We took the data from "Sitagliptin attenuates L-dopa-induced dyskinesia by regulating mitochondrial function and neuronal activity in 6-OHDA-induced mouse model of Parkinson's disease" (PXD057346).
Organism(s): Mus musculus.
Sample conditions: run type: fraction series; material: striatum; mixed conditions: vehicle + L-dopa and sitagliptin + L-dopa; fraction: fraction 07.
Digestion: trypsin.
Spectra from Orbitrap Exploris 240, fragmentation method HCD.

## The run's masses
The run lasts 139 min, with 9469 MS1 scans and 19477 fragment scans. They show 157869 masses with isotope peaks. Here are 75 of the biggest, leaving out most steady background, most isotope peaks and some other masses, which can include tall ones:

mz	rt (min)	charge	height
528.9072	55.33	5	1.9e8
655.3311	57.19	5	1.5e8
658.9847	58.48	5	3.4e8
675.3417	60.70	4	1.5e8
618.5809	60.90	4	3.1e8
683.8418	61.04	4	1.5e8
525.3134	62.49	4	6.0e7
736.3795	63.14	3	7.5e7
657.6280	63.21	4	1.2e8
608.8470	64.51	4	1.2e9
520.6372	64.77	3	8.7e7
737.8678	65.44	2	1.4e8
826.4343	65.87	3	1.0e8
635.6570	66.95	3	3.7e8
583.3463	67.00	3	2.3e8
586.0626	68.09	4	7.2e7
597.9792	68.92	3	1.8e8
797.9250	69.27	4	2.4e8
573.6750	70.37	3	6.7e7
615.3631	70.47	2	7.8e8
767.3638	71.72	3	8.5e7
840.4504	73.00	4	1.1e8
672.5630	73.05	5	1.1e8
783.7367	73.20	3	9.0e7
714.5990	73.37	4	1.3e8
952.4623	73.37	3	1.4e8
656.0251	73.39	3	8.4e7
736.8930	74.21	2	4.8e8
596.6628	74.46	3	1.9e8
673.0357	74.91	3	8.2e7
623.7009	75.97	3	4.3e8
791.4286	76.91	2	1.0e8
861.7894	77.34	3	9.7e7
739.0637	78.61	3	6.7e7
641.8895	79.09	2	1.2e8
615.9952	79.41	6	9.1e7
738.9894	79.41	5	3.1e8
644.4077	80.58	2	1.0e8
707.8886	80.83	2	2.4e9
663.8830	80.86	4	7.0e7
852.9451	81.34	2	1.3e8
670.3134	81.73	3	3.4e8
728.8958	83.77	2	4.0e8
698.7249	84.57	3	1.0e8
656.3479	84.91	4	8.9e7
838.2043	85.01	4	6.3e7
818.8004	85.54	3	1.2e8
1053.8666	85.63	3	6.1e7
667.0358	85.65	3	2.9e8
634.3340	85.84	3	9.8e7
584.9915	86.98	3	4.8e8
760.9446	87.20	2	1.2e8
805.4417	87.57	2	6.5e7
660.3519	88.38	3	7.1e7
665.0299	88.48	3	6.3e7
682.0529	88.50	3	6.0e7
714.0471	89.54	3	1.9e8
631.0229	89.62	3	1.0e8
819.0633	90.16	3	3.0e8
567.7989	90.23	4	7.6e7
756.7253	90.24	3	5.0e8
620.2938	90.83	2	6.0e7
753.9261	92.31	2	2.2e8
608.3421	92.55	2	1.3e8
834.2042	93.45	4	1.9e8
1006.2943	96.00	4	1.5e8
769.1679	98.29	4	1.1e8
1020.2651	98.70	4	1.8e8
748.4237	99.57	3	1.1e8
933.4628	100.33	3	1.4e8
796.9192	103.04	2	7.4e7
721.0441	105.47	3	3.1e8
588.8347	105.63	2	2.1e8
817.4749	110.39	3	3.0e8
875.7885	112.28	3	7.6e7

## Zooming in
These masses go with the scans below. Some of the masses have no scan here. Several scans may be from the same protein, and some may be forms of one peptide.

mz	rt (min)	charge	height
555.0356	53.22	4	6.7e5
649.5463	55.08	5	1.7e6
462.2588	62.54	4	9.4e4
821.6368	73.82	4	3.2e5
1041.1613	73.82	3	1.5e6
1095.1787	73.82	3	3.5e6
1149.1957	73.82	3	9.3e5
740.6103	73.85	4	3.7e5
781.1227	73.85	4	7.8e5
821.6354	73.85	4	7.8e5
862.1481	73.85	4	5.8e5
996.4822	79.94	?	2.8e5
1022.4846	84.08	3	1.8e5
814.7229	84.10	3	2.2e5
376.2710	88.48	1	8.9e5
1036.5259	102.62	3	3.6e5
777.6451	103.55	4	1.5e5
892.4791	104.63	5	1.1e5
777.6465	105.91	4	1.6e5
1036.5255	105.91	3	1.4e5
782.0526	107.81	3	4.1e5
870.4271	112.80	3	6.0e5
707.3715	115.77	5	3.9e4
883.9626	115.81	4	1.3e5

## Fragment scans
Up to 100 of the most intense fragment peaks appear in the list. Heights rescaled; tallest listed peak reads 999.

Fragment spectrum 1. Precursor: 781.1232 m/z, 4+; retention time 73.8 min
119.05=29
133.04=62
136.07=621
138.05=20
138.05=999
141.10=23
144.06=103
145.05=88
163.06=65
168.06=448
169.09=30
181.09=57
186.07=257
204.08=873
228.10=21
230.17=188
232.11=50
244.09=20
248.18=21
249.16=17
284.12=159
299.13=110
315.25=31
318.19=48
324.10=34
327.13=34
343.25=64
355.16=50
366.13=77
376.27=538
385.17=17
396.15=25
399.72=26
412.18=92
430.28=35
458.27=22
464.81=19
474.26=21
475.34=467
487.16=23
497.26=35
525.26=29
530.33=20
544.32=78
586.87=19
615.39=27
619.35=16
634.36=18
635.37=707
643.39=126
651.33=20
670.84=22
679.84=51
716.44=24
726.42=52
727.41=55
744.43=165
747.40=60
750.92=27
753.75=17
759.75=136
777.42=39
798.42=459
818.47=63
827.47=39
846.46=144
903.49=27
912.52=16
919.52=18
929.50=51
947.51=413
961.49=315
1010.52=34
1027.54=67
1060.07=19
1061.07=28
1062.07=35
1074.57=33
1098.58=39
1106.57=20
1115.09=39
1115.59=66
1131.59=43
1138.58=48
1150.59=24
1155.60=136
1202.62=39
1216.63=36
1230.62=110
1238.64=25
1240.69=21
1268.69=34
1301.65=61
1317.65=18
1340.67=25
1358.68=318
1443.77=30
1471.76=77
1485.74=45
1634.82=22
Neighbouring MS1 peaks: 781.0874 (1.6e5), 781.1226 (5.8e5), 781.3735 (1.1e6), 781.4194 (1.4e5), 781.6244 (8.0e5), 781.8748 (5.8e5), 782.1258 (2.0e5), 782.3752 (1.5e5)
Peptide: [TMT6plex]-ISNVTPADAGIYYC[Carbamidomethyl]VK[TMT6plex] with an N-glycan of about 892 Da, composition not settled [0.90]
Protein: Tyrosine-protein phosphatase non-receptor type substrate 1 (Sirpa, P97797)
Annotated peaks: [(138.05, "oxonium HexNAc fragment"), (204.08, "oxonium HexNAc"), (635.37, "y3"), (136.07, "imm(Y)"), (376.27, "y1"), (475.34, "y2"), (798.42, "y4"), (168.06, "oxonium HexNAc-2H2O"), (961.49, "y5"), (186.07, "oxonium HexNAc-H2O"), (230.17, "whole tag"), (744.43, "b5"), (284.12, "int. PAD"), (1155.60, "b10"), (643.39, "b4"), (299.13, "int. YY-CO"), (144.06, "oxonium HexNAc fragment"), (412.18, "int. PADAG"), (544.32, "b3"), (366.13, "oxonium HexHexNAc"), (1027.54, "b8"), (1115.59, "Y0++ isotope"), (343.25, "b1"), (133.04, "imm(C(cam))"), (727.41, "b5-NH3"), (726.42, "b5-H2O"), (355.16, "int. PADA"), (1138.58, "b10-NH3"), (318.19, "y3++"), (1485.74, "y11"), (1131.59, "y7"), (1202.62, "y8"), (1115.09, "Y0++"), (1098.58, "b9"), (1216.63, "Y1++"), (430.28, "b2"), (1010.52, "b8-NH3"), (324.10, "int. YC[Carbamidomethyl]"), (1268.69, "b11"), (327.13, "int. YY"), (1074.57, "y6"), (315.25, "a1"), (169.09, "int. PA"), (525.26, "int. PADAGI"), (615.39, "a4"), (399.72, "y4++"), (716.44, "a5"), (141.10, "int. PA-CO"), (487.16, "int. YYC[Carbamidomethyl]"), (1240.69, "a11"), (244.09, "int. DAG"), (1317.65, "y9"), (385.17, "int. TPAD"), (912.52, "b7")]

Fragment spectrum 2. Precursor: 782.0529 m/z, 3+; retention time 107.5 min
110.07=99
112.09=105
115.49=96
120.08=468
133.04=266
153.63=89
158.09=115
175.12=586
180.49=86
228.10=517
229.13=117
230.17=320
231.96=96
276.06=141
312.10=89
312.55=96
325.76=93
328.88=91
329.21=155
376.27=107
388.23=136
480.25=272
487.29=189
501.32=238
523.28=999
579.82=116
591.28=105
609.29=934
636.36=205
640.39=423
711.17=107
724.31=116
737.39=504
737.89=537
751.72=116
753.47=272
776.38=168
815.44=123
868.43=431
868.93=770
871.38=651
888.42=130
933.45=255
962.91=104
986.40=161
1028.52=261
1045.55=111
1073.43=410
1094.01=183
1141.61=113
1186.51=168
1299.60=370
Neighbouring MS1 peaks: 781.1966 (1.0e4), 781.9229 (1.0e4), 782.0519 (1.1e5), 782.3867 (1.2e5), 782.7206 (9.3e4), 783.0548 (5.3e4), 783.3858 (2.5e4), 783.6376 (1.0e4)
Peptide: [TMT6plex]-TGLRIC[Carbamidomethyl]DLLSDFDEFSAR [0.99]
Protein: Adenylosuccinate synthetase isozyme 1 (Adss1, P28650)
Annotated peaks: [(523.28, "b7++"), (609.29, "y5"), (868.93, "b13++ isotope"), (871.38, "y7"), (175.12, "y1"), (737.89, "b11++ isotope"), (737.39, "b11++"), (120.08, "imm(F)"), (868.43, "b13++"), (640.39, "b4-NH3"), (1073.43, "y9"), (1299.60, "y11"), (230.17, "whole tag"), (480.25, "y4"), (753.47, "b5-NH3"), (133.04, "imm(C(cam))"), (1028.52, "b7-NH3"), (501.32, "b3"), (636.36, "b9++"), (776.38, "parent-NH3+++"), (1186.51, "y10"), (986.40, "y8"), (329.21, "b4++"), (276.06, "int. C[Carbamidomethyl]D"), (388.23, "b2"), (229.13, "y2-NH3"), (724.31, "y6"), (579.82, "b8++"), (158.09, "y1-NH3"), (1141.61, "b8-NH3"), (1045.55, "b7"), (591.28, "y5-H2O"), (112.09, "imm(R-NH3)")]

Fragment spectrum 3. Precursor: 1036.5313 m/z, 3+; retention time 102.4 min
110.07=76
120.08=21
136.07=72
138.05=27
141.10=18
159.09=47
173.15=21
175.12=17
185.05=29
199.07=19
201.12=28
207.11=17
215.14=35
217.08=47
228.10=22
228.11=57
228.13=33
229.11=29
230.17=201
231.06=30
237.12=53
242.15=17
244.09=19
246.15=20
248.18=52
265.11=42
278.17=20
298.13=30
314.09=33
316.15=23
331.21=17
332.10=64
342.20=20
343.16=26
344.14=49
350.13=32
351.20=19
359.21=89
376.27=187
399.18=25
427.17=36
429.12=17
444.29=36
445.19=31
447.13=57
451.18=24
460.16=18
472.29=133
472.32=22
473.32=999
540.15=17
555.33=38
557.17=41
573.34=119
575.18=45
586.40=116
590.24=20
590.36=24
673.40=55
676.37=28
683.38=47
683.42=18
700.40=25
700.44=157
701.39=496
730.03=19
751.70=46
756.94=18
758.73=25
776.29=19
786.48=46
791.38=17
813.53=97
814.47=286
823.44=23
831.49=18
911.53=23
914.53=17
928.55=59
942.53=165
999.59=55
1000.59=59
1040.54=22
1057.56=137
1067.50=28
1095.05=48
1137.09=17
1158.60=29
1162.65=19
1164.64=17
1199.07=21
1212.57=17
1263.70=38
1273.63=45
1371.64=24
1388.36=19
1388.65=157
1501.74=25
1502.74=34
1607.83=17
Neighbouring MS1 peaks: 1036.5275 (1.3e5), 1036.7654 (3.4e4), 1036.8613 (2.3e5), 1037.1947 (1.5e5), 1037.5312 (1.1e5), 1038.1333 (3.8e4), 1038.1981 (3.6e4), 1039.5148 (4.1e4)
Peptide: [TMT6plex]-EITQIQDTN[Deamidated]DINDITYADLNLPK[TMT6plex] via the M+1 peak [0.85]
Protein: a variant or close relative of Tyrosine-protein phosphatase non-receptor type substrate 1 (Sirpa, P97797)
Annotated peaks: [(473.32, "y2"), (701.39, "b4"), (814.47, "b5"), (230.17, "whole tag"), (376.27, "y1"), (942.53, "b6"), (1388.65, "b10"), (700.44, "y4"), (1057.56, "b7"), (472.29, "b2"), (573.34, "b3"), (586.40, "y3"), (813.53, "y5"), (359.21, "b1"), (136.07, "imm(Y)"), (332.10, "int. DTN[Deamidated]"), (928.55, "y6"), (1000.59, "y7 isotope"), (447.13, "int. DTN[Deamidated]D"), (999.59, "y7"), (673.40, "a4"), (237.12, "int. TY-CO"), (344.14, "int. N[Deamidated]DI"), (683.38, "b4-H2O"), (217.08, "int. DT"), (786.48, "a5"), (1273.63, "b9"), (265.11, "int. TY"), (555.33, "b3-H2O"), (1263.70, "y9"), (444.29, "a2"), (215.14, "int. IT"), (1502.74, "b11 isotope"), (314.09, "int. DTN[Deamidated]-H2O"), (228.13, "int. IN"), (350.13, "int. YAD"), (445.19, "int. TN[Deamidated]DI"), (231.06, "int. N[Deamidated]D"), (229.11, "int. DI"), (1158.60, "b8"), (201.12, "int. DI-CO"), (343.16, "int. DIN"), (1501.74, "b11"), (451.18, "int. TYAD"), (911.53, "y6-NH3"), (1040.54, "b7-NH3"), (244.09, "int. QD"), (1162.65, "y8"), (199.07, "int. DT-H2O"), (683.42, "y4-NH3"), (460.16, "int. QDTN[Deamidated]"), (242.15, "int. QI"), (914.53, "a6"), (331.21, "a1")]

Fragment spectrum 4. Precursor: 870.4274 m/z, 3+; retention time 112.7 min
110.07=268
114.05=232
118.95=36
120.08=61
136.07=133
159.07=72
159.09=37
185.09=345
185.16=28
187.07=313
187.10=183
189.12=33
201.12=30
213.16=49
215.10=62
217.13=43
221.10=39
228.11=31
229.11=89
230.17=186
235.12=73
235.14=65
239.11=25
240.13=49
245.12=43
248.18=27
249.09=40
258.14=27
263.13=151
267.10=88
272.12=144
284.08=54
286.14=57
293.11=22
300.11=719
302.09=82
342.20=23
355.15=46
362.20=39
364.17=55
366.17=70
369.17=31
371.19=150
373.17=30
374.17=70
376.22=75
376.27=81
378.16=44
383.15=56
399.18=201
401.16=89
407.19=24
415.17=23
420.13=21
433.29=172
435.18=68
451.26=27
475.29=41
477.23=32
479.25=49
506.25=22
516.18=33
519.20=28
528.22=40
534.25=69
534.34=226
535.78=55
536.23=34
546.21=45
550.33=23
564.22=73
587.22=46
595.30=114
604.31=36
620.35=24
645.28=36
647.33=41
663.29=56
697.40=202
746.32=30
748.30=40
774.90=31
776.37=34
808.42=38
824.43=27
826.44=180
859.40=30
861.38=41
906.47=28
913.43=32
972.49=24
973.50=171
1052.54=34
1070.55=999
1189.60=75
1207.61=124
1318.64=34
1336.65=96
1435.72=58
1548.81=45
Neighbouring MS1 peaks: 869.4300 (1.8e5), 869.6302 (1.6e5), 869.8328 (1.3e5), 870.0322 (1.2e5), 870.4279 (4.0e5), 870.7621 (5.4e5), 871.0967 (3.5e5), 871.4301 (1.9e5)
Peptide: [Acetyl]-AADVEGDVYVLVEHPFEYTGK[TMT6plex] [0.99]
Protein: Rho GTPase-activating protein 27 (Arhgap27, A2AB59)
Annotated peaks: [(1070.55, "y7"), (300.11, "b3"), (185.09, "b2"), (187.07, "int. AD"), (110.07, "imm(H)"), (114.05, "b1"), (534.34, "y3"), (697.40, "y4"), (399.18, "b4"), (230.17, "whole tag"), (187.10, "int. DV-CO"), (826.44, "y5"), (433.29, "y2"), (973.50, "y6"), (263.13, "int. VY"), (371.19, "a4"), (272.12, "a3"), (136.07, "imm(Y)"), (1207.61, "y8"), (595.30, "y8-H2O++"), (1336.65, "y9"), (229.11, "int. VE"), (401.16, "int. DVEG"), (267.10, "int. EH"), (302.09, "int. EGD"), (376.27, "y1"), (376.22, "int. YVL"), (1189.60, "y8-H2O"), (235.12, "int. HP"), (159.07, "int. TG"), (374.17, "int. PFE"), (366.17, "int. VEH"), (435.18, "int. GDVY"), (235.14, "int. VY-CO"), (215.10, "int. DV"), (120.08, "imm(F)"), (1435.72, "y10"), (286.14, "int. ADV"), (535.78, "y7++"), (284.08, "int. EGD-H2O"), (479.25, "int. LVEH"), (213.16, "int. VL"), (1548.81, "y11"), (378.16, "int. DVY"), (217.13, "int. PF-CO"), (245.12, "int. PF"), (475.29, "int. VYVL"), (249.09, "int. EH-H2O"), (528.22, "b5"), (362.20, "int. VYV"), (808.42, "y5-H2O"), (604.31, "y8++"), (1052.54, "y7-H2O"), (1318.64, "y9-H2O"), (477.23, "int. DVYV"), (774.90, "y11++"), (201.12, "int. VE-CO"), (185.16, "int. VL-CO"), (824.43, "y12++"), (239.11, "int. EH-CO"), (415.17, "int. ADVE"), (342.20, "int. LVE"), (293.11, "int. EY")]

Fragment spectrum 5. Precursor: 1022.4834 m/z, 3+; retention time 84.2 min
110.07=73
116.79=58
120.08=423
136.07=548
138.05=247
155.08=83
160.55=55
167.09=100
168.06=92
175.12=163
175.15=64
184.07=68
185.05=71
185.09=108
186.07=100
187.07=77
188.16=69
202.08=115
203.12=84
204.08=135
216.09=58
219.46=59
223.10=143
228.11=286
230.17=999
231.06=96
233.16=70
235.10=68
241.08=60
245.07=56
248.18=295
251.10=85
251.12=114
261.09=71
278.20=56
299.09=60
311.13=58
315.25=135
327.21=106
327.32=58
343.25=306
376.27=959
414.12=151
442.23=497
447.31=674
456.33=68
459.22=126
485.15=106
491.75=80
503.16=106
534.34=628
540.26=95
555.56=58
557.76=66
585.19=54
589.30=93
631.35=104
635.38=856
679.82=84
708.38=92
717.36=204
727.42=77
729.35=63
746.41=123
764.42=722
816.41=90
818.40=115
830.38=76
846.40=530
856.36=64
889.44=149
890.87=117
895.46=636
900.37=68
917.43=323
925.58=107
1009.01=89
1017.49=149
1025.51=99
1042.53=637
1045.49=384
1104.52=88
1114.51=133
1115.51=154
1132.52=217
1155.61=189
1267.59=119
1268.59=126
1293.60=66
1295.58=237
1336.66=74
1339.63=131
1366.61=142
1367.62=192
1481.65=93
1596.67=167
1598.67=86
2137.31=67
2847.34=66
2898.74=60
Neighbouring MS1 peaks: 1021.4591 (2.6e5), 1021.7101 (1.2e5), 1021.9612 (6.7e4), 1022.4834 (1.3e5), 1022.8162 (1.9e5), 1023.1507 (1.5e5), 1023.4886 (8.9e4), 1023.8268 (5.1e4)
Peptide: RAVDFQEAQSYADDNSLLFMETSAK[TMT6plex] [0.99]
Protein: Ras-related protein Rab-5A (Rab5a, Q9CQD1)
Annotated peaks: [(230.17, "whole tag"), (376.27, "y1"), (635.38, "y4"), (764.42, "y5"), (447.31, "y2"), (1042.53, "y7"), (895.46, "y6"), (534.34, "y3"), (136.07, "imm(Y)"), (846.40, "b7"), (442.23, "b4"), (120.08, "imm(F)"), (1045.49, "b9"), (917.43, "b8"), (1295.58, "b11"), (1132.52, "b10"), (717.36, "b6"), (1367.62, "b12 isotope"), (1155.61, "y8"), (1596.67, "b14"), (1115.51, "b10-H2O isotope"), (1017.49, "a9"), (889.44, "a8"), (223.10, "int. SY-CO"), (1366.61, "b12"), (1114.51, "b10-H2O"), (1268.59, "a11 isotope"), (459.22, "b8++"), (746.41, "y5-H2O"), (1267.59, "a11"), (202.08, "int. NS"), (818.40, "a7"), (327.21, "b3"), (1025.51, "y7-NH3"), (231.06, "int. DD"), (1481.65, "b13"), (589.30, "b5"), (1104.52, "a10"), (251.10, "int. SY"), (187.07, "int. AD"), (261.09, "int. ME"), (235.10, "int. YA"), (184.07, "int. NS-H2O"), (557.76, "b10-H2O++"), (216.09, "int. QS")]

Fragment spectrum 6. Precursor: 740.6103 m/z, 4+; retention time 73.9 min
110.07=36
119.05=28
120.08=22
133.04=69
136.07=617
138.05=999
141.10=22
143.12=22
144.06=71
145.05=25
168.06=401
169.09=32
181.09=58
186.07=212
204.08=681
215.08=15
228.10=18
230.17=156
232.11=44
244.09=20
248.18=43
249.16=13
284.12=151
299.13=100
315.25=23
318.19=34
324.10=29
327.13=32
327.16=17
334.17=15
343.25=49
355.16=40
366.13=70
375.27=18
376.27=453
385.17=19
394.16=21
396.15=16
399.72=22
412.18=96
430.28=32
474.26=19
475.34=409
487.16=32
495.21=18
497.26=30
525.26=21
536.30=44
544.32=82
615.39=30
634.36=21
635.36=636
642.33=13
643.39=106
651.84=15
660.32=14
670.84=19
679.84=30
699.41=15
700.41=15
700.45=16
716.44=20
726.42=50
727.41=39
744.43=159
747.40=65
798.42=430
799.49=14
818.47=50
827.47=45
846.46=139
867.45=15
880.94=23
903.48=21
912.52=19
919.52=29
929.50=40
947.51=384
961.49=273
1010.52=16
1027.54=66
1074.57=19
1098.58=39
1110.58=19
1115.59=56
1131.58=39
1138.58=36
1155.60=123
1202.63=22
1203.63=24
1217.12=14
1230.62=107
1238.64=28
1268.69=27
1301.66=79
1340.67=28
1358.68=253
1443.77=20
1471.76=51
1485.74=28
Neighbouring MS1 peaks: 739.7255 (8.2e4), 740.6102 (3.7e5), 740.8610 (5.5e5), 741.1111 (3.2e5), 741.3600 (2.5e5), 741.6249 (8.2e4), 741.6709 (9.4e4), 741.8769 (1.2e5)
Peptide: unidentified

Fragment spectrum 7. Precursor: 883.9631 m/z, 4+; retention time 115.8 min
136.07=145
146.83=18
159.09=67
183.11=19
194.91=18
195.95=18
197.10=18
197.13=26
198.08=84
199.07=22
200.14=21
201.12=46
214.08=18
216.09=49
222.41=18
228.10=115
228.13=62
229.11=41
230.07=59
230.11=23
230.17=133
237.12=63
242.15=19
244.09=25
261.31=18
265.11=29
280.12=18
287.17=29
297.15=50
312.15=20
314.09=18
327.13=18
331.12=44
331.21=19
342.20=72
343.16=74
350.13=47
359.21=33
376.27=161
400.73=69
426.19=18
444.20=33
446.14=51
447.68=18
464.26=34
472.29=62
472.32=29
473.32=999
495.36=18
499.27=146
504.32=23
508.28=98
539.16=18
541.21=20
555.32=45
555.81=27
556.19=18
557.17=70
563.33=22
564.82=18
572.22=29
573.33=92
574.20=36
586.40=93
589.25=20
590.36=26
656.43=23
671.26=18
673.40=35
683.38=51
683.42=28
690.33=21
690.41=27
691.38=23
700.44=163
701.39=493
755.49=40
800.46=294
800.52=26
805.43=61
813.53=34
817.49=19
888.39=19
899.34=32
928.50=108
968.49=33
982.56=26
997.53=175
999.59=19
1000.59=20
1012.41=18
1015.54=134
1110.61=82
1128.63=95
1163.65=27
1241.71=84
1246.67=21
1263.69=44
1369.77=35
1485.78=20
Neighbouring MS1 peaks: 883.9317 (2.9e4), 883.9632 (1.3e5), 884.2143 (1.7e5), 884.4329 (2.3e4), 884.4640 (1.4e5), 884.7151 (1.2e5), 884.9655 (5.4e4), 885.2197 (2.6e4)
Peptide: [TMT6plex]-EITQVQSLIQDTNDINDITYADLNLPK[TMT6plex] [0.99]
Protein: Tyrosine-protein phosphatase non-receptor type substrate 1 (Sirpa, P97797)
Annotated peaks: [(473.32, "y2"), (701.39, "b4"), (800.46, "b5"), (997.53, "b7-H2O"), (700.44, "y4"), (376.27, "y1"), (136.07, "imm(Y)"), (1015.54, "b7"), (230.17, "whole tag"), (1128.63, "b8"), (586.40, "y3"), (573.33, "b3"), (1241.71, "b9"), (198.08, "int. QS-H2O"), (1110.61, "b8-H2O"), (343.16, "int. NDI"), (237.12, "int. TY-CO"), (228.13, "int. QV"), (472.29, "b2"), (230.07, "int. ND"), (683.38, "b4-H2O"), (446.14, "int. DTND"), (216.09, "int. QS"), (350.13, "int. YAD"), (201.12, "int. SL"), (555.32, "b3-H2O"), (331.12, "int. DTN"), (1263.69, "y9"), (229.11, "int. DI"), (673.40, "a4"), (1369.77, "b10"), (813.53, "y5"), (359.21, "b1"), (444.20, "int. TNDI"), (265.11, "int. TY"), (683.42, "y4-NH3"), (982.56, "y7-NH3"), (244.09, "int. QD"), (230.11, "int. TQ"), (1246.67, "y9-NH3"), (200.14, "int. QV-CO"), (1000.59, "y7 isotope"), (242.15, "int. IQ"), (331.21, "a1"), (183.11, "int. SL-H2O"), (999.59, "y7")]

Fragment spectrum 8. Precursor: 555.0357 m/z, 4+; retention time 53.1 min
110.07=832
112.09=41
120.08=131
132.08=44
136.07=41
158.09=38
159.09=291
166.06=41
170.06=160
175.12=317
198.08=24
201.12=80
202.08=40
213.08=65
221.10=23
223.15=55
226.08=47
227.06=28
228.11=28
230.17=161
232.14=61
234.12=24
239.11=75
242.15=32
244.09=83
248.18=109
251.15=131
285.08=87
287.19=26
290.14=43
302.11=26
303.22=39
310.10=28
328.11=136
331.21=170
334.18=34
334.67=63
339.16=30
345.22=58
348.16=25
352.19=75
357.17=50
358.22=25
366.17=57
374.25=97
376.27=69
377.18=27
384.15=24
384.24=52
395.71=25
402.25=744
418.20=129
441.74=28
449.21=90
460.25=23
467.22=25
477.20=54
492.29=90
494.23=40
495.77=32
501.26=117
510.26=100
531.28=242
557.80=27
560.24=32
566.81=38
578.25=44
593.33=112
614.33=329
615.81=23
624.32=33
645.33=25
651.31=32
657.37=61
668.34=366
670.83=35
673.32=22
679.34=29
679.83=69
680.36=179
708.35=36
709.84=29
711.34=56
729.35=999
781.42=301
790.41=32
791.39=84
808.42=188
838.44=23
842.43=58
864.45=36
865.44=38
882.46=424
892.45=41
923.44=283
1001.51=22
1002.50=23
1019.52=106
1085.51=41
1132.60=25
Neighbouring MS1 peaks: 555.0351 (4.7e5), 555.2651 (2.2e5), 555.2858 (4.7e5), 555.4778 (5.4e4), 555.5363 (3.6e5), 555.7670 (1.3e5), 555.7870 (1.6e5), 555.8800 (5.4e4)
Peptide: [TMT6plex]-TAPDDLQDLHTLHLQDR [0.99]
Protein: Calpain-5 (Capn5, O08688)
Annotated peaks: [(729.35, "b5"), (110.07, "imm(H)"), (402.25, "b2"), (882.46, "y7"), (668.34, "y5"), (614.33, "b4"), (175.12, "y1"), (781.42, "y6"), (531.28, "y4"), (331.21, "b1"), (230.17, "whole tag"), (328.11, "int. PDD"), (251.15, "int. LH"), (418.20, "y3"), (501.26, "y8-H2O++"), (1019.52, "y8"), (510.26, "y8++"), (374.25, "a2"), (492.29, "int. LHLQ"), (244.09, "int. QD"), (352.19, "int. LHT"), (239.11, "int. HT"), (679.83, "y11-NH3++"), (213.08, "int. PD"), (334.67, "y5++"), (842.43, "b6"), (366.17, "int. DLH"), (711.34, "b5-H2O"), (223.15, "int. LH-CO"), (384.24, "b2-H2O"), (357.17, "int. DLQ"), (290.14, "y2"), (1085.51, "b8"), (112.09, "imm(R-NH3)"), (494.23, "int. QDLH"), (303.22, "a1"), (865.44, "y7-NH3"), (566.81, "y9++"), (158.09, "y1-NH3"), (864.45, "y7-H2O"), (334.18, "int. LHT-H2O"), (624.32, "y10++"), (242.15, "int. LQ"), (651.31, "y5-NH3"), (709.84, "b11-H2O++"), (679.34, "y11-H2O++"), (441.74, "y7++"), (557.80, "y9-H2O++"), (467.22, "int. DLHT"), (1132.60, "y9"), (221.10, "int. HT-H2O"), (1002.50, "y8-NH3"), (1001.51, "y8-H2O")]

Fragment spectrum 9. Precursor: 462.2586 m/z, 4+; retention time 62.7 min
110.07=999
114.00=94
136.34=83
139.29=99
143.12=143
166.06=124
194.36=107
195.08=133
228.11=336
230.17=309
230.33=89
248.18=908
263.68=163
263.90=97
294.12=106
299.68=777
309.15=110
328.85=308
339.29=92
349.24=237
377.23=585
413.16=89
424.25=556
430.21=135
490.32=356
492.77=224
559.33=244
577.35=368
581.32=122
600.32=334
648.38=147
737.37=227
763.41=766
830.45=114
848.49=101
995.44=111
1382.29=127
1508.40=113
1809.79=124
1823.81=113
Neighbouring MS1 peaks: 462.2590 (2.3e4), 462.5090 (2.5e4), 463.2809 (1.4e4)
Peptide: no confident match

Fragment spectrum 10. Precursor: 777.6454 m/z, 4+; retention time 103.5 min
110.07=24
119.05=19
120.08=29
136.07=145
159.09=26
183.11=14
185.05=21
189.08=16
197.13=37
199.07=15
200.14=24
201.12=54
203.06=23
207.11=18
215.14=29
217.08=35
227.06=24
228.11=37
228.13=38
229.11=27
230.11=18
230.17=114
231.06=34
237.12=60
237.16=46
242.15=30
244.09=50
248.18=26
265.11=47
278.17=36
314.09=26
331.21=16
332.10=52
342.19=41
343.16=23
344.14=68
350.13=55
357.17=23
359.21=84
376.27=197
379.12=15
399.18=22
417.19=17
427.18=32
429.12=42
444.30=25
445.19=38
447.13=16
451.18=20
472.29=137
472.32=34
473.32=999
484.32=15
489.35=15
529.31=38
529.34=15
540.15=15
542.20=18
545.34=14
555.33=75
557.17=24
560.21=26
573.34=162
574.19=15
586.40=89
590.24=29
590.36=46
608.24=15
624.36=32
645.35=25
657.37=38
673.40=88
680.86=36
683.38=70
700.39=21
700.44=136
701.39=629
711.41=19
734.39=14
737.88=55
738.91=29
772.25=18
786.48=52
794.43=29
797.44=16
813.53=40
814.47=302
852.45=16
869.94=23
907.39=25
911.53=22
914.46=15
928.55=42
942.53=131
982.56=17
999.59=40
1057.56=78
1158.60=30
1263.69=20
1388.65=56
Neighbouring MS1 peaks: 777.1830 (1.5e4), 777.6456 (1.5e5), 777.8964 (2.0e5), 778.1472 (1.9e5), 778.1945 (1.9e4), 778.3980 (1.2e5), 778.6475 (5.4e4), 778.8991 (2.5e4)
Peptide: [TMT6plex]-EITQIQDTN[Deamidated]DIN[Deamidated]DITYADLNLPK[TMT6plex] [0.85]; else [TMT6plex]-EITQIQDTN[Deamidated]DINDITYADLNLPK[TMT6plex] via the M+1 peak [0.10]
Either deamidation, or the instrument picked a heavier isotope.
Protein: a variant or close relative of Tyrosine-protein phosphatase non-receptor type substrate 1 (Sirpa, P97797)
Annotated peaks for the first candidate: [(473.32, "y2"), (701.39, "b4"), (814.47, "b5"), (376.27, "y1"), (573.34, "b3"), (136.07, "imm(Y)"), (472.29, "b2"), (700.44, "y4"), (942.53, "b6"), (230.17, "whole tag"), (586.40, "y3"), (673.40, "a4"), (359.21, "b1"), (1057.56, "b7"), (555.33, "b3-H2O"), (683.38, "b4-H2O"), (344.14, "int. N[Deamidated]DI"), (237.12, "int. TY-CO"), (1388.65, "b10"), (737.88, "y11-NH3++"), (350.13, "int. YAD"), (201.12, "int. DI-CO"), (332.10, "int. DTN[Deamidated]"), (786.48, "a5"), (244.09, "int. QD"), (265.11, "int. TY"), (237.16, "y2++"), (928.55, "y6"), (813.53, "y5"), (999.59, "y7"), (228.13, "int. LN"), (445.19, "int. TN[Deamidated]DI"), (197.13, "int. IT-H2O"), (217.08, "int. DT"), (231.06, "int. N[Deamidated]D"), (242.15, "int. QI"), (1158.60, "b8"), (215.14, "int. IT"), (229.11, "int. DI"), (314.09, "int. DTN[Deamidated]-H2O"), (444.30, "a2"), (200.14, "int. LN-CO"), (203.06, "int. N[Deamidated]D-CO"), (357.17, "int. IQD"), (343.16, "int. DLN"), (911.53, "y6-NH3"), (1263.69, "y9"), (451.18, "int. TYAD"), (230.11, "int. TQ"), (982.56, "y7-NH3"), (797.44, "b5-NH3"), (189.08, "int. DT-CO"), (447.13, "int. DTN[Deamidated]D"), (331.21, "a1"), (199.07, "int. DT-H2O"), (545.34, "a3")]

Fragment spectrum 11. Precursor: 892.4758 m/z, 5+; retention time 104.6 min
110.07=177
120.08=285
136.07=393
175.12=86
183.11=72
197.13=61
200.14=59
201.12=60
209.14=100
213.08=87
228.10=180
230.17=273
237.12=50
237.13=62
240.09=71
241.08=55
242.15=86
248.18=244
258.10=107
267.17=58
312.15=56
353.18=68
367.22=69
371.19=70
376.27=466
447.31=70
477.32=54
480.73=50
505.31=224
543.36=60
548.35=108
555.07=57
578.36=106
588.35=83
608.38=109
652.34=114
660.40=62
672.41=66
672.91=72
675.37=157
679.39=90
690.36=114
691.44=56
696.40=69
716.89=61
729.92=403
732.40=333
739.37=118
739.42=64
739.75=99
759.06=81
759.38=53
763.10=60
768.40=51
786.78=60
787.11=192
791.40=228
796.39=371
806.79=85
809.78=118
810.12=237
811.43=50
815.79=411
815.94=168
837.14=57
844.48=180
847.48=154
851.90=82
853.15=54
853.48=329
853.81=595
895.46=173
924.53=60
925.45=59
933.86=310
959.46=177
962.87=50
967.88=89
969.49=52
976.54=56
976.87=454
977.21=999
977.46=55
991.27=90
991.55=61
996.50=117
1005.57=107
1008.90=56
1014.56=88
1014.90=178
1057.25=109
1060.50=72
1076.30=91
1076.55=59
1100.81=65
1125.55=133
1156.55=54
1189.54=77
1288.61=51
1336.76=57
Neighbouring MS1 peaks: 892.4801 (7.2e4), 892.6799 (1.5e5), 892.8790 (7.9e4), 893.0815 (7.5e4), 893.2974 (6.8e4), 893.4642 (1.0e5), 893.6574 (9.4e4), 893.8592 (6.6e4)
Peptide: [TMT6plex]-TLATIK[TMT6plex]EQN[Deamidated]GDVK[TMT6plex]EAASILQ[Deamidated]ELQVETYGSM[Oxidation]EK[TMT6plex] [0.50]; else [TMT6plex]-TLATIK[TMT6plex]EQN[Deamidated]GDVK[TMT6plex]EAASILQELQ[Deamidated]VETYGSM[Oxidation]EK[TMT6plex] [0.45]
Too few site-determining ions to place the modification firmly.
Protein: 26S proteasome non-ATPase regulatory subunit 12 (Psmd12, Q9D8W5)
Annotated peaks for the first candidate: [(977.21, "b21+++"), (853.81, "b18+++ isotope"), (376.27, "y1"), (815.79, "b17+++"), (729.92, "b9++"), (136.07, "imm(Y)"), (796.39, "y5"), (732.40, "y5-CH4SO"), (853.48, "b18+++"), (230.17, "whole tag"), (505.31, "y2"), (1014.90, "b22+++"), (959.46, "y6"), (895.46, "y6-CH4SO"), (815.94, "b11++"), (675.37, "y4-CH4SO"), (1125.55, "y8-CH4SO"), (739.37, "y4"), (996.50, "y7-CH4SO"), (652.34, "y3"), (608.38, "b7++"), (739.75, "b14+++ isotope"), (588.35, "y3-CH4SO"), (1189.54, "y8"), (1060.50, "y7"), (672.91, "b8++ isotope"), (371.19, "int. ELQ"), (696.40, "b13+++"), (353.18, "int. ELQ-H2O"), (672.41, "b8++"), (739.42, "b14+++"), (763.10, "b15+++"), (786.78, "b16+++"), (1288.61, "y9")]

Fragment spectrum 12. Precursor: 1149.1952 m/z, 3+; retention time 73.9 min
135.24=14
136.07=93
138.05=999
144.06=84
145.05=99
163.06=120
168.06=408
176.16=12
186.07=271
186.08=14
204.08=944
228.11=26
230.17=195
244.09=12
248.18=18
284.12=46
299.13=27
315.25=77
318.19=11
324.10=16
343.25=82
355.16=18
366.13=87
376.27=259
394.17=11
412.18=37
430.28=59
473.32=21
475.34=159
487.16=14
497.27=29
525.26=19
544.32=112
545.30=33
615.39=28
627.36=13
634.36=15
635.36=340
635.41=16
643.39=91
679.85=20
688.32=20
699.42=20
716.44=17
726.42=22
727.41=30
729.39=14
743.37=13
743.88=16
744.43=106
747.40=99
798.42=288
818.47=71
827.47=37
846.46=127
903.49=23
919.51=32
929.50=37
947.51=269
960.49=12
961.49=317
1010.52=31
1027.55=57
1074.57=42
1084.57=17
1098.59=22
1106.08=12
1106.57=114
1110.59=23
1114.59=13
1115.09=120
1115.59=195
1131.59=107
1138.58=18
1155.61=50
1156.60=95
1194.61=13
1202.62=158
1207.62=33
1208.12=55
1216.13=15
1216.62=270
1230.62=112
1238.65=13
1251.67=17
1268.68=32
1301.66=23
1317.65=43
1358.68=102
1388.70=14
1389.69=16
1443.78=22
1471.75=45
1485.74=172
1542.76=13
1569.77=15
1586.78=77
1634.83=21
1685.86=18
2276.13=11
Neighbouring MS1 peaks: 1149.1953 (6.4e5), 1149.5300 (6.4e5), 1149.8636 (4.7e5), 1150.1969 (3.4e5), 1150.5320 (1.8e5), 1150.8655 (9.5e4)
Peptide: [TMT6plex]-ISNVTPADAGIYYC[Carbamidomethyl]VK[TMT6plex] with an N-glycan of about 1216 Da, composition not settled [0.90]
Protein: Tyrosine-protein phosphatase non-receptor type substrate 1 (Sirpa, P97797)
Annotated peaks: [(138.05, "oxonium HexNAc fragment"), (204.08, "oxonium HexNAc"), (168.06, "oxonium HexNAc-2H2O"), (635.36, "y3"), (961.49, "y5"), (798.42, "y4"), (186.07, "oxonium HexNAc-H2O"), (1216.62, "Y1++"), (376.27, "y1"), (1115.59, "Y0++ isotope"), (230.17, "whole tag"), (1485.74, "y11"), (475.34, "y2"), (1202.62, "y8"), (1115.09, "Y0++"), (544.32, "b3"), (1131.59, "y7"), (744.43, "b5"), (136.07, "imm(Y)"), (643.39, "b4"), (366.13, "oxonium HexHexNAc"), (144.06, "oxonium HexNAc fragment"), (343.25, "b1"), (1586.78, "y12"), (315.25, "a1"), (430.28, "b2"), (1027.55, "b8"), (1155.61, "b10"), (284.12, "int. PAD"), (1317.65, "y9"), (1074.57, "y6"), (412.18, "int. PADAG"), (1268.68, "b11"), (1010.52, "b8-NH3"), (727.41, "b5-NH3"), (615.39, "a4"), (1098.59, "b9"), (726.42, "b5-H2O"), (525.26, "int. PADAGI"), (1138.58, "b10-NH3"), (1685.86, "y13"), (355.16, "int. PADA"), (716.44, "a5"), (1251.67, "b11-NH3"), (743.88, "y11++ isotope"), (1389.69, "y10 isotope"), (324.10, "int. YC[Carbamidomethyl]"), (487.16, "int. YYC[Carbamidomethyl]"), (1388.70, "y10"), (743.37, "y11++"), (244.09, "int. DAG"), (318.19, "y3++")]

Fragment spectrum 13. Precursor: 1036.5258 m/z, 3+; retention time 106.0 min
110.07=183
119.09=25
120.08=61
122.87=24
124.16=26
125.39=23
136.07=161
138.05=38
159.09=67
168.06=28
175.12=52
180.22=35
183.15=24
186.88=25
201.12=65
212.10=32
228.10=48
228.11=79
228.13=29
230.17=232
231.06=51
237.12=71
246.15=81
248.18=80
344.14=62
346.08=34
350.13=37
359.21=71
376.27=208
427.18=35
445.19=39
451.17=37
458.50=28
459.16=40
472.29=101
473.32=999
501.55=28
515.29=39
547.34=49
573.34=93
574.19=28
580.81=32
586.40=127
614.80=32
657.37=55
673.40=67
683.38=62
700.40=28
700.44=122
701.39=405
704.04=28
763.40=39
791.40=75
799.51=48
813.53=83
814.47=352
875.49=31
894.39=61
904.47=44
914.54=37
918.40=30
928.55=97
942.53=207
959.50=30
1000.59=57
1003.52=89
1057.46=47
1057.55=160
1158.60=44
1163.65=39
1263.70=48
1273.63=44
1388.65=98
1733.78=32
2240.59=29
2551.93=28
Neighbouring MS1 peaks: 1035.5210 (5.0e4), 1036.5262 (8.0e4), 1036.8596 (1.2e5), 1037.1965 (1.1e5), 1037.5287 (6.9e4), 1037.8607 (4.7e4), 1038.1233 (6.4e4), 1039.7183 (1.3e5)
The same neutral mass as scan 10, at another charge, but 2 min later. Shared peaks include scan 10's b10, y1, y2, y3, y4, y5, y6 and y9.
Peptide: [TMT6plex]-EITQIQDTN[Deamidated]DIN[Deamidated]DITYADLNLPK[TMT6plex] [0.85]; else [TMT6plex]-EITQIQDTN[Deamidated]DINDITYADLNLPK[TMT6plex] via the M+1 peak [0.15]
Either deamidation, or the instrument picked a heavier isotope.
Protein: a variant or close relative of Tyrosine-protein phosphatase non-receptor type substrate 1 (Sirpa, P97797)
Annotated peaks for the first candidate: [(473.32, "y2"), (701.39, "b4"), (814.47, "b5"), (230.17, "whole tag"), (376.27, "y1"), (942.53, "b6"), (136.07, "imm(Y)"), (1057.55, "b7"), (586.40, "y3"), (700.44, "y4"), (472.29, "b2"), (1388.65, "b10"), (928.55, "y6"), (573.34, "b3"), (813.53, "y5"), (359.21, "b1"), (673.40, "a4"), (683.38, "b4-H2O"), (344.14, "int. N[Deamidated]DI"), (231.06, "int. N[Deamidated]D"), (1263.70, "y9"), (1158.60, "b8"), (1273.63, "b9"), (459.16, "int. N[Deamidated]DIN[Deamidated]"), (445.19, "int. TN[Deamidated]DI"), (914.54, "a6"), (451.17, "int. TYAD"), (350.13, "int. YAD"), (228.13, "int. LN")]

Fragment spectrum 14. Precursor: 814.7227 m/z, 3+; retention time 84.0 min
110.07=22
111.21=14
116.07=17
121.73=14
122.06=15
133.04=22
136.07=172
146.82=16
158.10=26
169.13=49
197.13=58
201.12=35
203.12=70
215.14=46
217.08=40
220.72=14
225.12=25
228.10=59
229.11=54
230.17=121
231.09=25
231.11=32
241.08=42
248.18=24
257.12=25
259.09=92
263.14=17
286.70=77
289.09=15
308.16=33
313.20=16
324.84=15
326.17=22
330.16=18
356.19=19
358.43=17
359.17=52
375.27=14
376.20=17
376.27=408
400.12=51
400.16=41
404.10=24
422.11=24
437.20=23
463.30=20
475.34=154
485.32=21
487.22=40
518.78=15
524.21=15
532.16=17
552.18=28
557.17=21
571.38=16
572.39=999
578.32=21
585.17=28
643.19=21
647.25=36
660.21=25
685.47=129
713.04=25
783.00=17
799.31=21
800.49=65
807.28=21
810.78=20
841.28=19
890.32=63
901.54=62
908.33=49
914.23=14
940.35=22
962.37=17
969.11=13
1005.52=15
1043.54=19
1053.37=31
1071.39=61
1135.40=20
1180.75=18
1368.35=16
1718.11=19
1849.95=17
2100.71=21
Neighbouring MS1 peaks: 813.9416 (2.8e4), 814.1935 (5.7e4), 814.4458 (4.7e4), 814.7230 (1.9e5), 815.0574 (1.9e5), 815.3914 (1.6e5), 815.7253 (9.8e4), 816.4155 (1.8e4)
Peptide: MVQQC[Carbamidomethyl]C[Carbamidomethyl]TYVEEITDLPVK[TMT6plex] [0.99]
Protein: 26S proteasome non-ATPase regulatory subunit 12 (Psmd12, Q9D8W5)
Annotated peaks: [(572.39, "y3"), (376.27, "y1"), (136.07, "imm(Y)"), (475.34, "y2"), (685.47, "y4"), (230.17, "whole tag"), (259.09, "int. EE"), (286.70, "y3++"), (203.12, "a2"), (800.49, "y5"), (890.32, "b7-H2O"), (901.54, "y6"), (1071.39, "b8"), (197.13, "int. PV"), (229.11, "int. VE"), (359.17, "b3"), (169.13, "int. PV-CO"), (908.33, "b7"), (215.14, "int. IT"), (241.08, "int. EE-H2O"), (487.22, "b4"), (217.08, "int. TD"), (647.25, "b5"), (201.12, "int. VE-CO"), (231.11, "b2"), (1053.37, "b8-H2O"), (585.17, "int. C[Carbamidomethyl]C[Carbamidomethyl]TY"), (231.09, "int. EE-CO"), (257.12, "int. QQ"), (404.10, "int. C[Carbamidomethyl]C[Carbamidomethyl]T-H2O"), (422.11, "int. C[Carbamidomethyl]C[Carbamidomethyl]T"), (133.04, "imm(C(cam))"), (326.17, "int. DLP"), (807.28, "b6"), (356.19, "int. VQQ"), (330.16, "int. ITD"), (263.14, "int. YV"), (289.09, "int. QC[Carbamidomethyl]"), (524.21, "int. C[Carbamidomethyl]TYV")]

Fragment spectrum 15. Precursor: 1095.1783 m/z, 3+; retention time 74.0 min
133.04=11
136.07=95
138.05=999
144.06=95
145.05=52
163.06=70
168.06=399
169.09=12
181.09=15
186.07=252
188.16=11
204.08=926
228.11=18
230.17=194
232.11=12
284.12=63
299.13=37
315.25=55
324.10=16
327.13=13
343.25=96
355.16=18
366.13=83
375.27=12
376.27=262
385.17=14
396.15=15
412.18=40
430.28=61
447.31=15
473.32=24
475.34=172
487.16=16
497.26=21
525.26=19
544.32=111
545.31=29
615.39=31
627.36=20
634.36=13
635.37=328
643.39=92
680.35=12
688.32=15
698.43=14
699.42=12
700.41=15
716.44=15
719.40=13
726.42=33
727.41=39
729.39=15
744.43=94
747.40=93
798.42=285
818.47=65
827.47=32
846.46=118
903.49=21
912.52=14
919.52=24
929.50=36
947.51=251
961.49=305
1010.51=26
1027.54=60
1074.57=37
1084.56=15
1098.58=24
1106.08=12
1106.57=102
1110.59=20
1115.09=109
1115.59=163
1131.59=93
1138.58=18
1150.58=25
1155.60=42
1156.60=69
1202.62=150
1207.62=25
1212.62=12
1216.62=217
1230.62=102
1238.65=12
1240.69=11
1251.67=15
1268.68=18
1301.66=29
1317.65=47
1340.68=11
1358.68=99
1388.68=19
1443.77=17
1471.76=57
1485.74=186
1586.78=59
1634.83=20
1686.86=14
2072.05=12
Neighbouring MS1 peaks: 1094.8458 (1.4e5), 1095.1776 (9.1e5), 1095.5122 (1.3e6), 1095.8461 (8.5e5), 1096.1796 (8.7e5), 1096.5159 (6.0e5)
Peptide: [TMT6plex]-ISNVTPADAGIYYC[Carbamidomethyl]VK[TMT6plex] plus an N-glycan near 1054 Da; its composition is open [0.90]
Protein: Tyrosine-protein phosphatase non-receptor type substrate 1 (Sirpa, P97797)
Annotated peaks: [(138.05, "oxonium HexNAc fragment"), (204.08, "oxonium HexNAc"), (168.06, "oxonium HexNAc-2H2O"), (635.37, "y3"), (961.49, "y5"), (798.42, "y4"), (376.27, "y1"), (186.07, "oxonium HexNAc-H2O"), (1216.62, "Y1++"), (230.17, "whole tag"), (1485.74, "y11"), (475.34, "y2"), (1115.59, "Y0++ isotope"), (1202.62, "y8"), (544.32, "b3"), (1115.09, "Y0++"), (343.25, "b1"), (136.07, "imm(Y)"), (144.06, "oxonium HexNAc fragment"), (744.43, "b5"), (1131.59, "y7"), (643.39, "b4"), (366.13, "oxonium HexHexNAc"), (284.12, "int. PAD"), (430.28, "b2"), (1027.54, "b8"), (1586.78, "y12"), (315.25, "a1"), (1317.65, "y9"), (1155.60, "b10"), (412.18, "int. PADAG"), (727.41, "b5-NH3"), (299.13, "int. YY-CO"), (1074.57, "y6"), (726.42, "b5-H2O"), (615.39, "a4"), (1098.58, "b9"), (525.26, "int. PADAGI"), (1138.58, "b10-NH3"), (355.16, "int. PADA"), (1268.68, "b11"), (487.16, "int. YYC[Carbamidomethyl]"), (324.10, "int. YC[Carbamidomethyl]"), (716.44, "a5"), (1251.67, "b11-NH3"), (912.52, "b7"), (385.17, "int. TPAD"), (327.13, "int. YY"), (169.09, "int. PA"), (133.04, "imm(C(cam))"), (1240.69, "a11")]

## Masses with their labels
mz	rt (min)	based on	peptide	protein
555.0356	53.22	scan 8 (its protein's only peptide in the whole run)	[TMT6plex]-TAPDDLQDLHTLHLQDR	Capn5 (rests on one peptide)
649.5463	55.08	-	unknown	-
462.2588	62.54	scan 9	unknown	-
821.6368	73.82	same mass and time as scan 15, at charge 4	[TMT6plex]-ISNVTPADAGIYYC[Carbamidomethyl]VK[TMT6plex] with an N-glycan of about 1054 Da, composition not settled	Sirpa
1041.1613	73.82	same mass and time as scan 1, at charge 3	[TMT6plex]-ISNVTPADAGIYYC[Carbamidomethyl]VK[TMT6plex] with an N-glycan of about 892 Da, composition not settled	Sirpa
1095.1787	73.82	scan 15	[TMT6plex]-ISNVTPADAGIYYC[Carbamidomethyl]VK[TMT6plex], glycosylated (about 1054 Da of glycan, composition uncertain)	Sirpa
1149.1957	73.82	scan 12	[TMT6plex]-ISNVTPADAGIYYC[Carbamidomethyl]VK[TMT6plex], glycosylated (about 1216 Da of glycan, composition uncertain)	Sirpa
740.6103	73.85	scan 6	unknown	-
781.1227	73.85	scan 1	[TMT6plex]-ISNVTPADAGIYYC[Carbamidomethyl]VK[TMT6plex] plus an N-glycan near 892 Da; its composition is open	Sirpa
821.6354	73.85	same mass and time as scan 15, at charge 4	[TMT6plex]-ISNVTPADAGIYYC[Carbamidomethyl]VK[TMT6plex] with an N-glycan of about 1054 Da, composition not settled	Sirpa
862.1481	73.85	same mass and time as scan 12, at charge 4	[TMT6plex]-ISNVTPADAGIYYC[Carbamidomethyl]VK[TMT6plex] carrying about 1216 Da of N-glycan of unsettled composition	Sirpa
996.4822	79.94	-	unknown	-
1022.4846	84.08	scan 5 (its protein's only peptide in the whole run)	RAVDFQEAQSYADDNSLLFMETSAK[TMT6plex]	Rab5a (rests on one peptide)
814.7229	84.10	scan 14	MVQQC[Carbamidomethyl]C[Carbamidomethyl]TYVEEITDLPVK[TMT6plex]	Psmd12
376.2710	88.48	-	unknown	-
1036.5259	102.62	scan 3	[TMT6plex]-EITQIQDTN[Deamidated]DINDITYADLNLPK[TMT6plex] via the M+1 peak	a variant or close relative of Sirpa
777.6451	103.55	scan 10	[TMT6plex]-EITQIQDTN[Deamidated]DIN[Deamidated]DITYADLNLPK[TMT6plex]	a variant or close relative of Sirpa
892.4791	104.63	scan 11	[TMT6plex]-TLATIK[TMT6plex]EQN[Deamidated]GDVK[TMT6plex]EAASILQ[Deamidated]ELQVETYGSM[Oxidation]EK[TMT6plex] (site uncertain)	Psmd12
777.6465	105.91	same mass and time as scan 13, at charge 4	[TMT6plex]-EITQIQDTN[Deamidated]DIN[Deamidated]DITYADLNLPK[TMT6plex]	a variant or close relative of Sirpa
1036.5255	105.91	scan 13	[TMT6plex]-EITQIQDTN[Deamidated]DIN[Deamidated]DITYADLNLPK[TMT6plex]	a variant or close relative of Sirpa
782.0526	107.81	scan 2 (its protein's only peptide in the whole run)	[TMT6plex]-TGLRIC[Carbamidomethyl]DLLSDFDEFSAR	Adss1 (rests on one peptide)
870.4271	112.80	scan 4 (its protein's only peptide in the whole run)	[Acetyl]-AADVEGDVYVLVEHPFEYTGK[TMT6plex]	Arhgap27 (rests on one peptide)
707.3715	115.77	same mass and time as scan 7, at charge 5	[TMT6plex]-EITQVQSLIQDTNDINDITYADLNLPK[TMT6plex]	Sirpa
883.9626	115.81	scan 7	[TMT6plex]-EITQVQSLIQDTNDINDITYADLNLPK[TMT6plex]	Sirpa

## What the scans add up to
- Scans 1, 3, 7, 10, 12, 13 and 15: 3 peptides of Tyrosine-protein phosphatase non-receptor type substrate 1 (Sirpa, P97797) or of its close relatives.
- Scans 11 and 14: 2 peptides of 26S proteasome non-ATPase regulatory subunit 12 (Psmd12, Q9D8W5). These scans cover residues 104-121 and 148-179 of its 456 residues.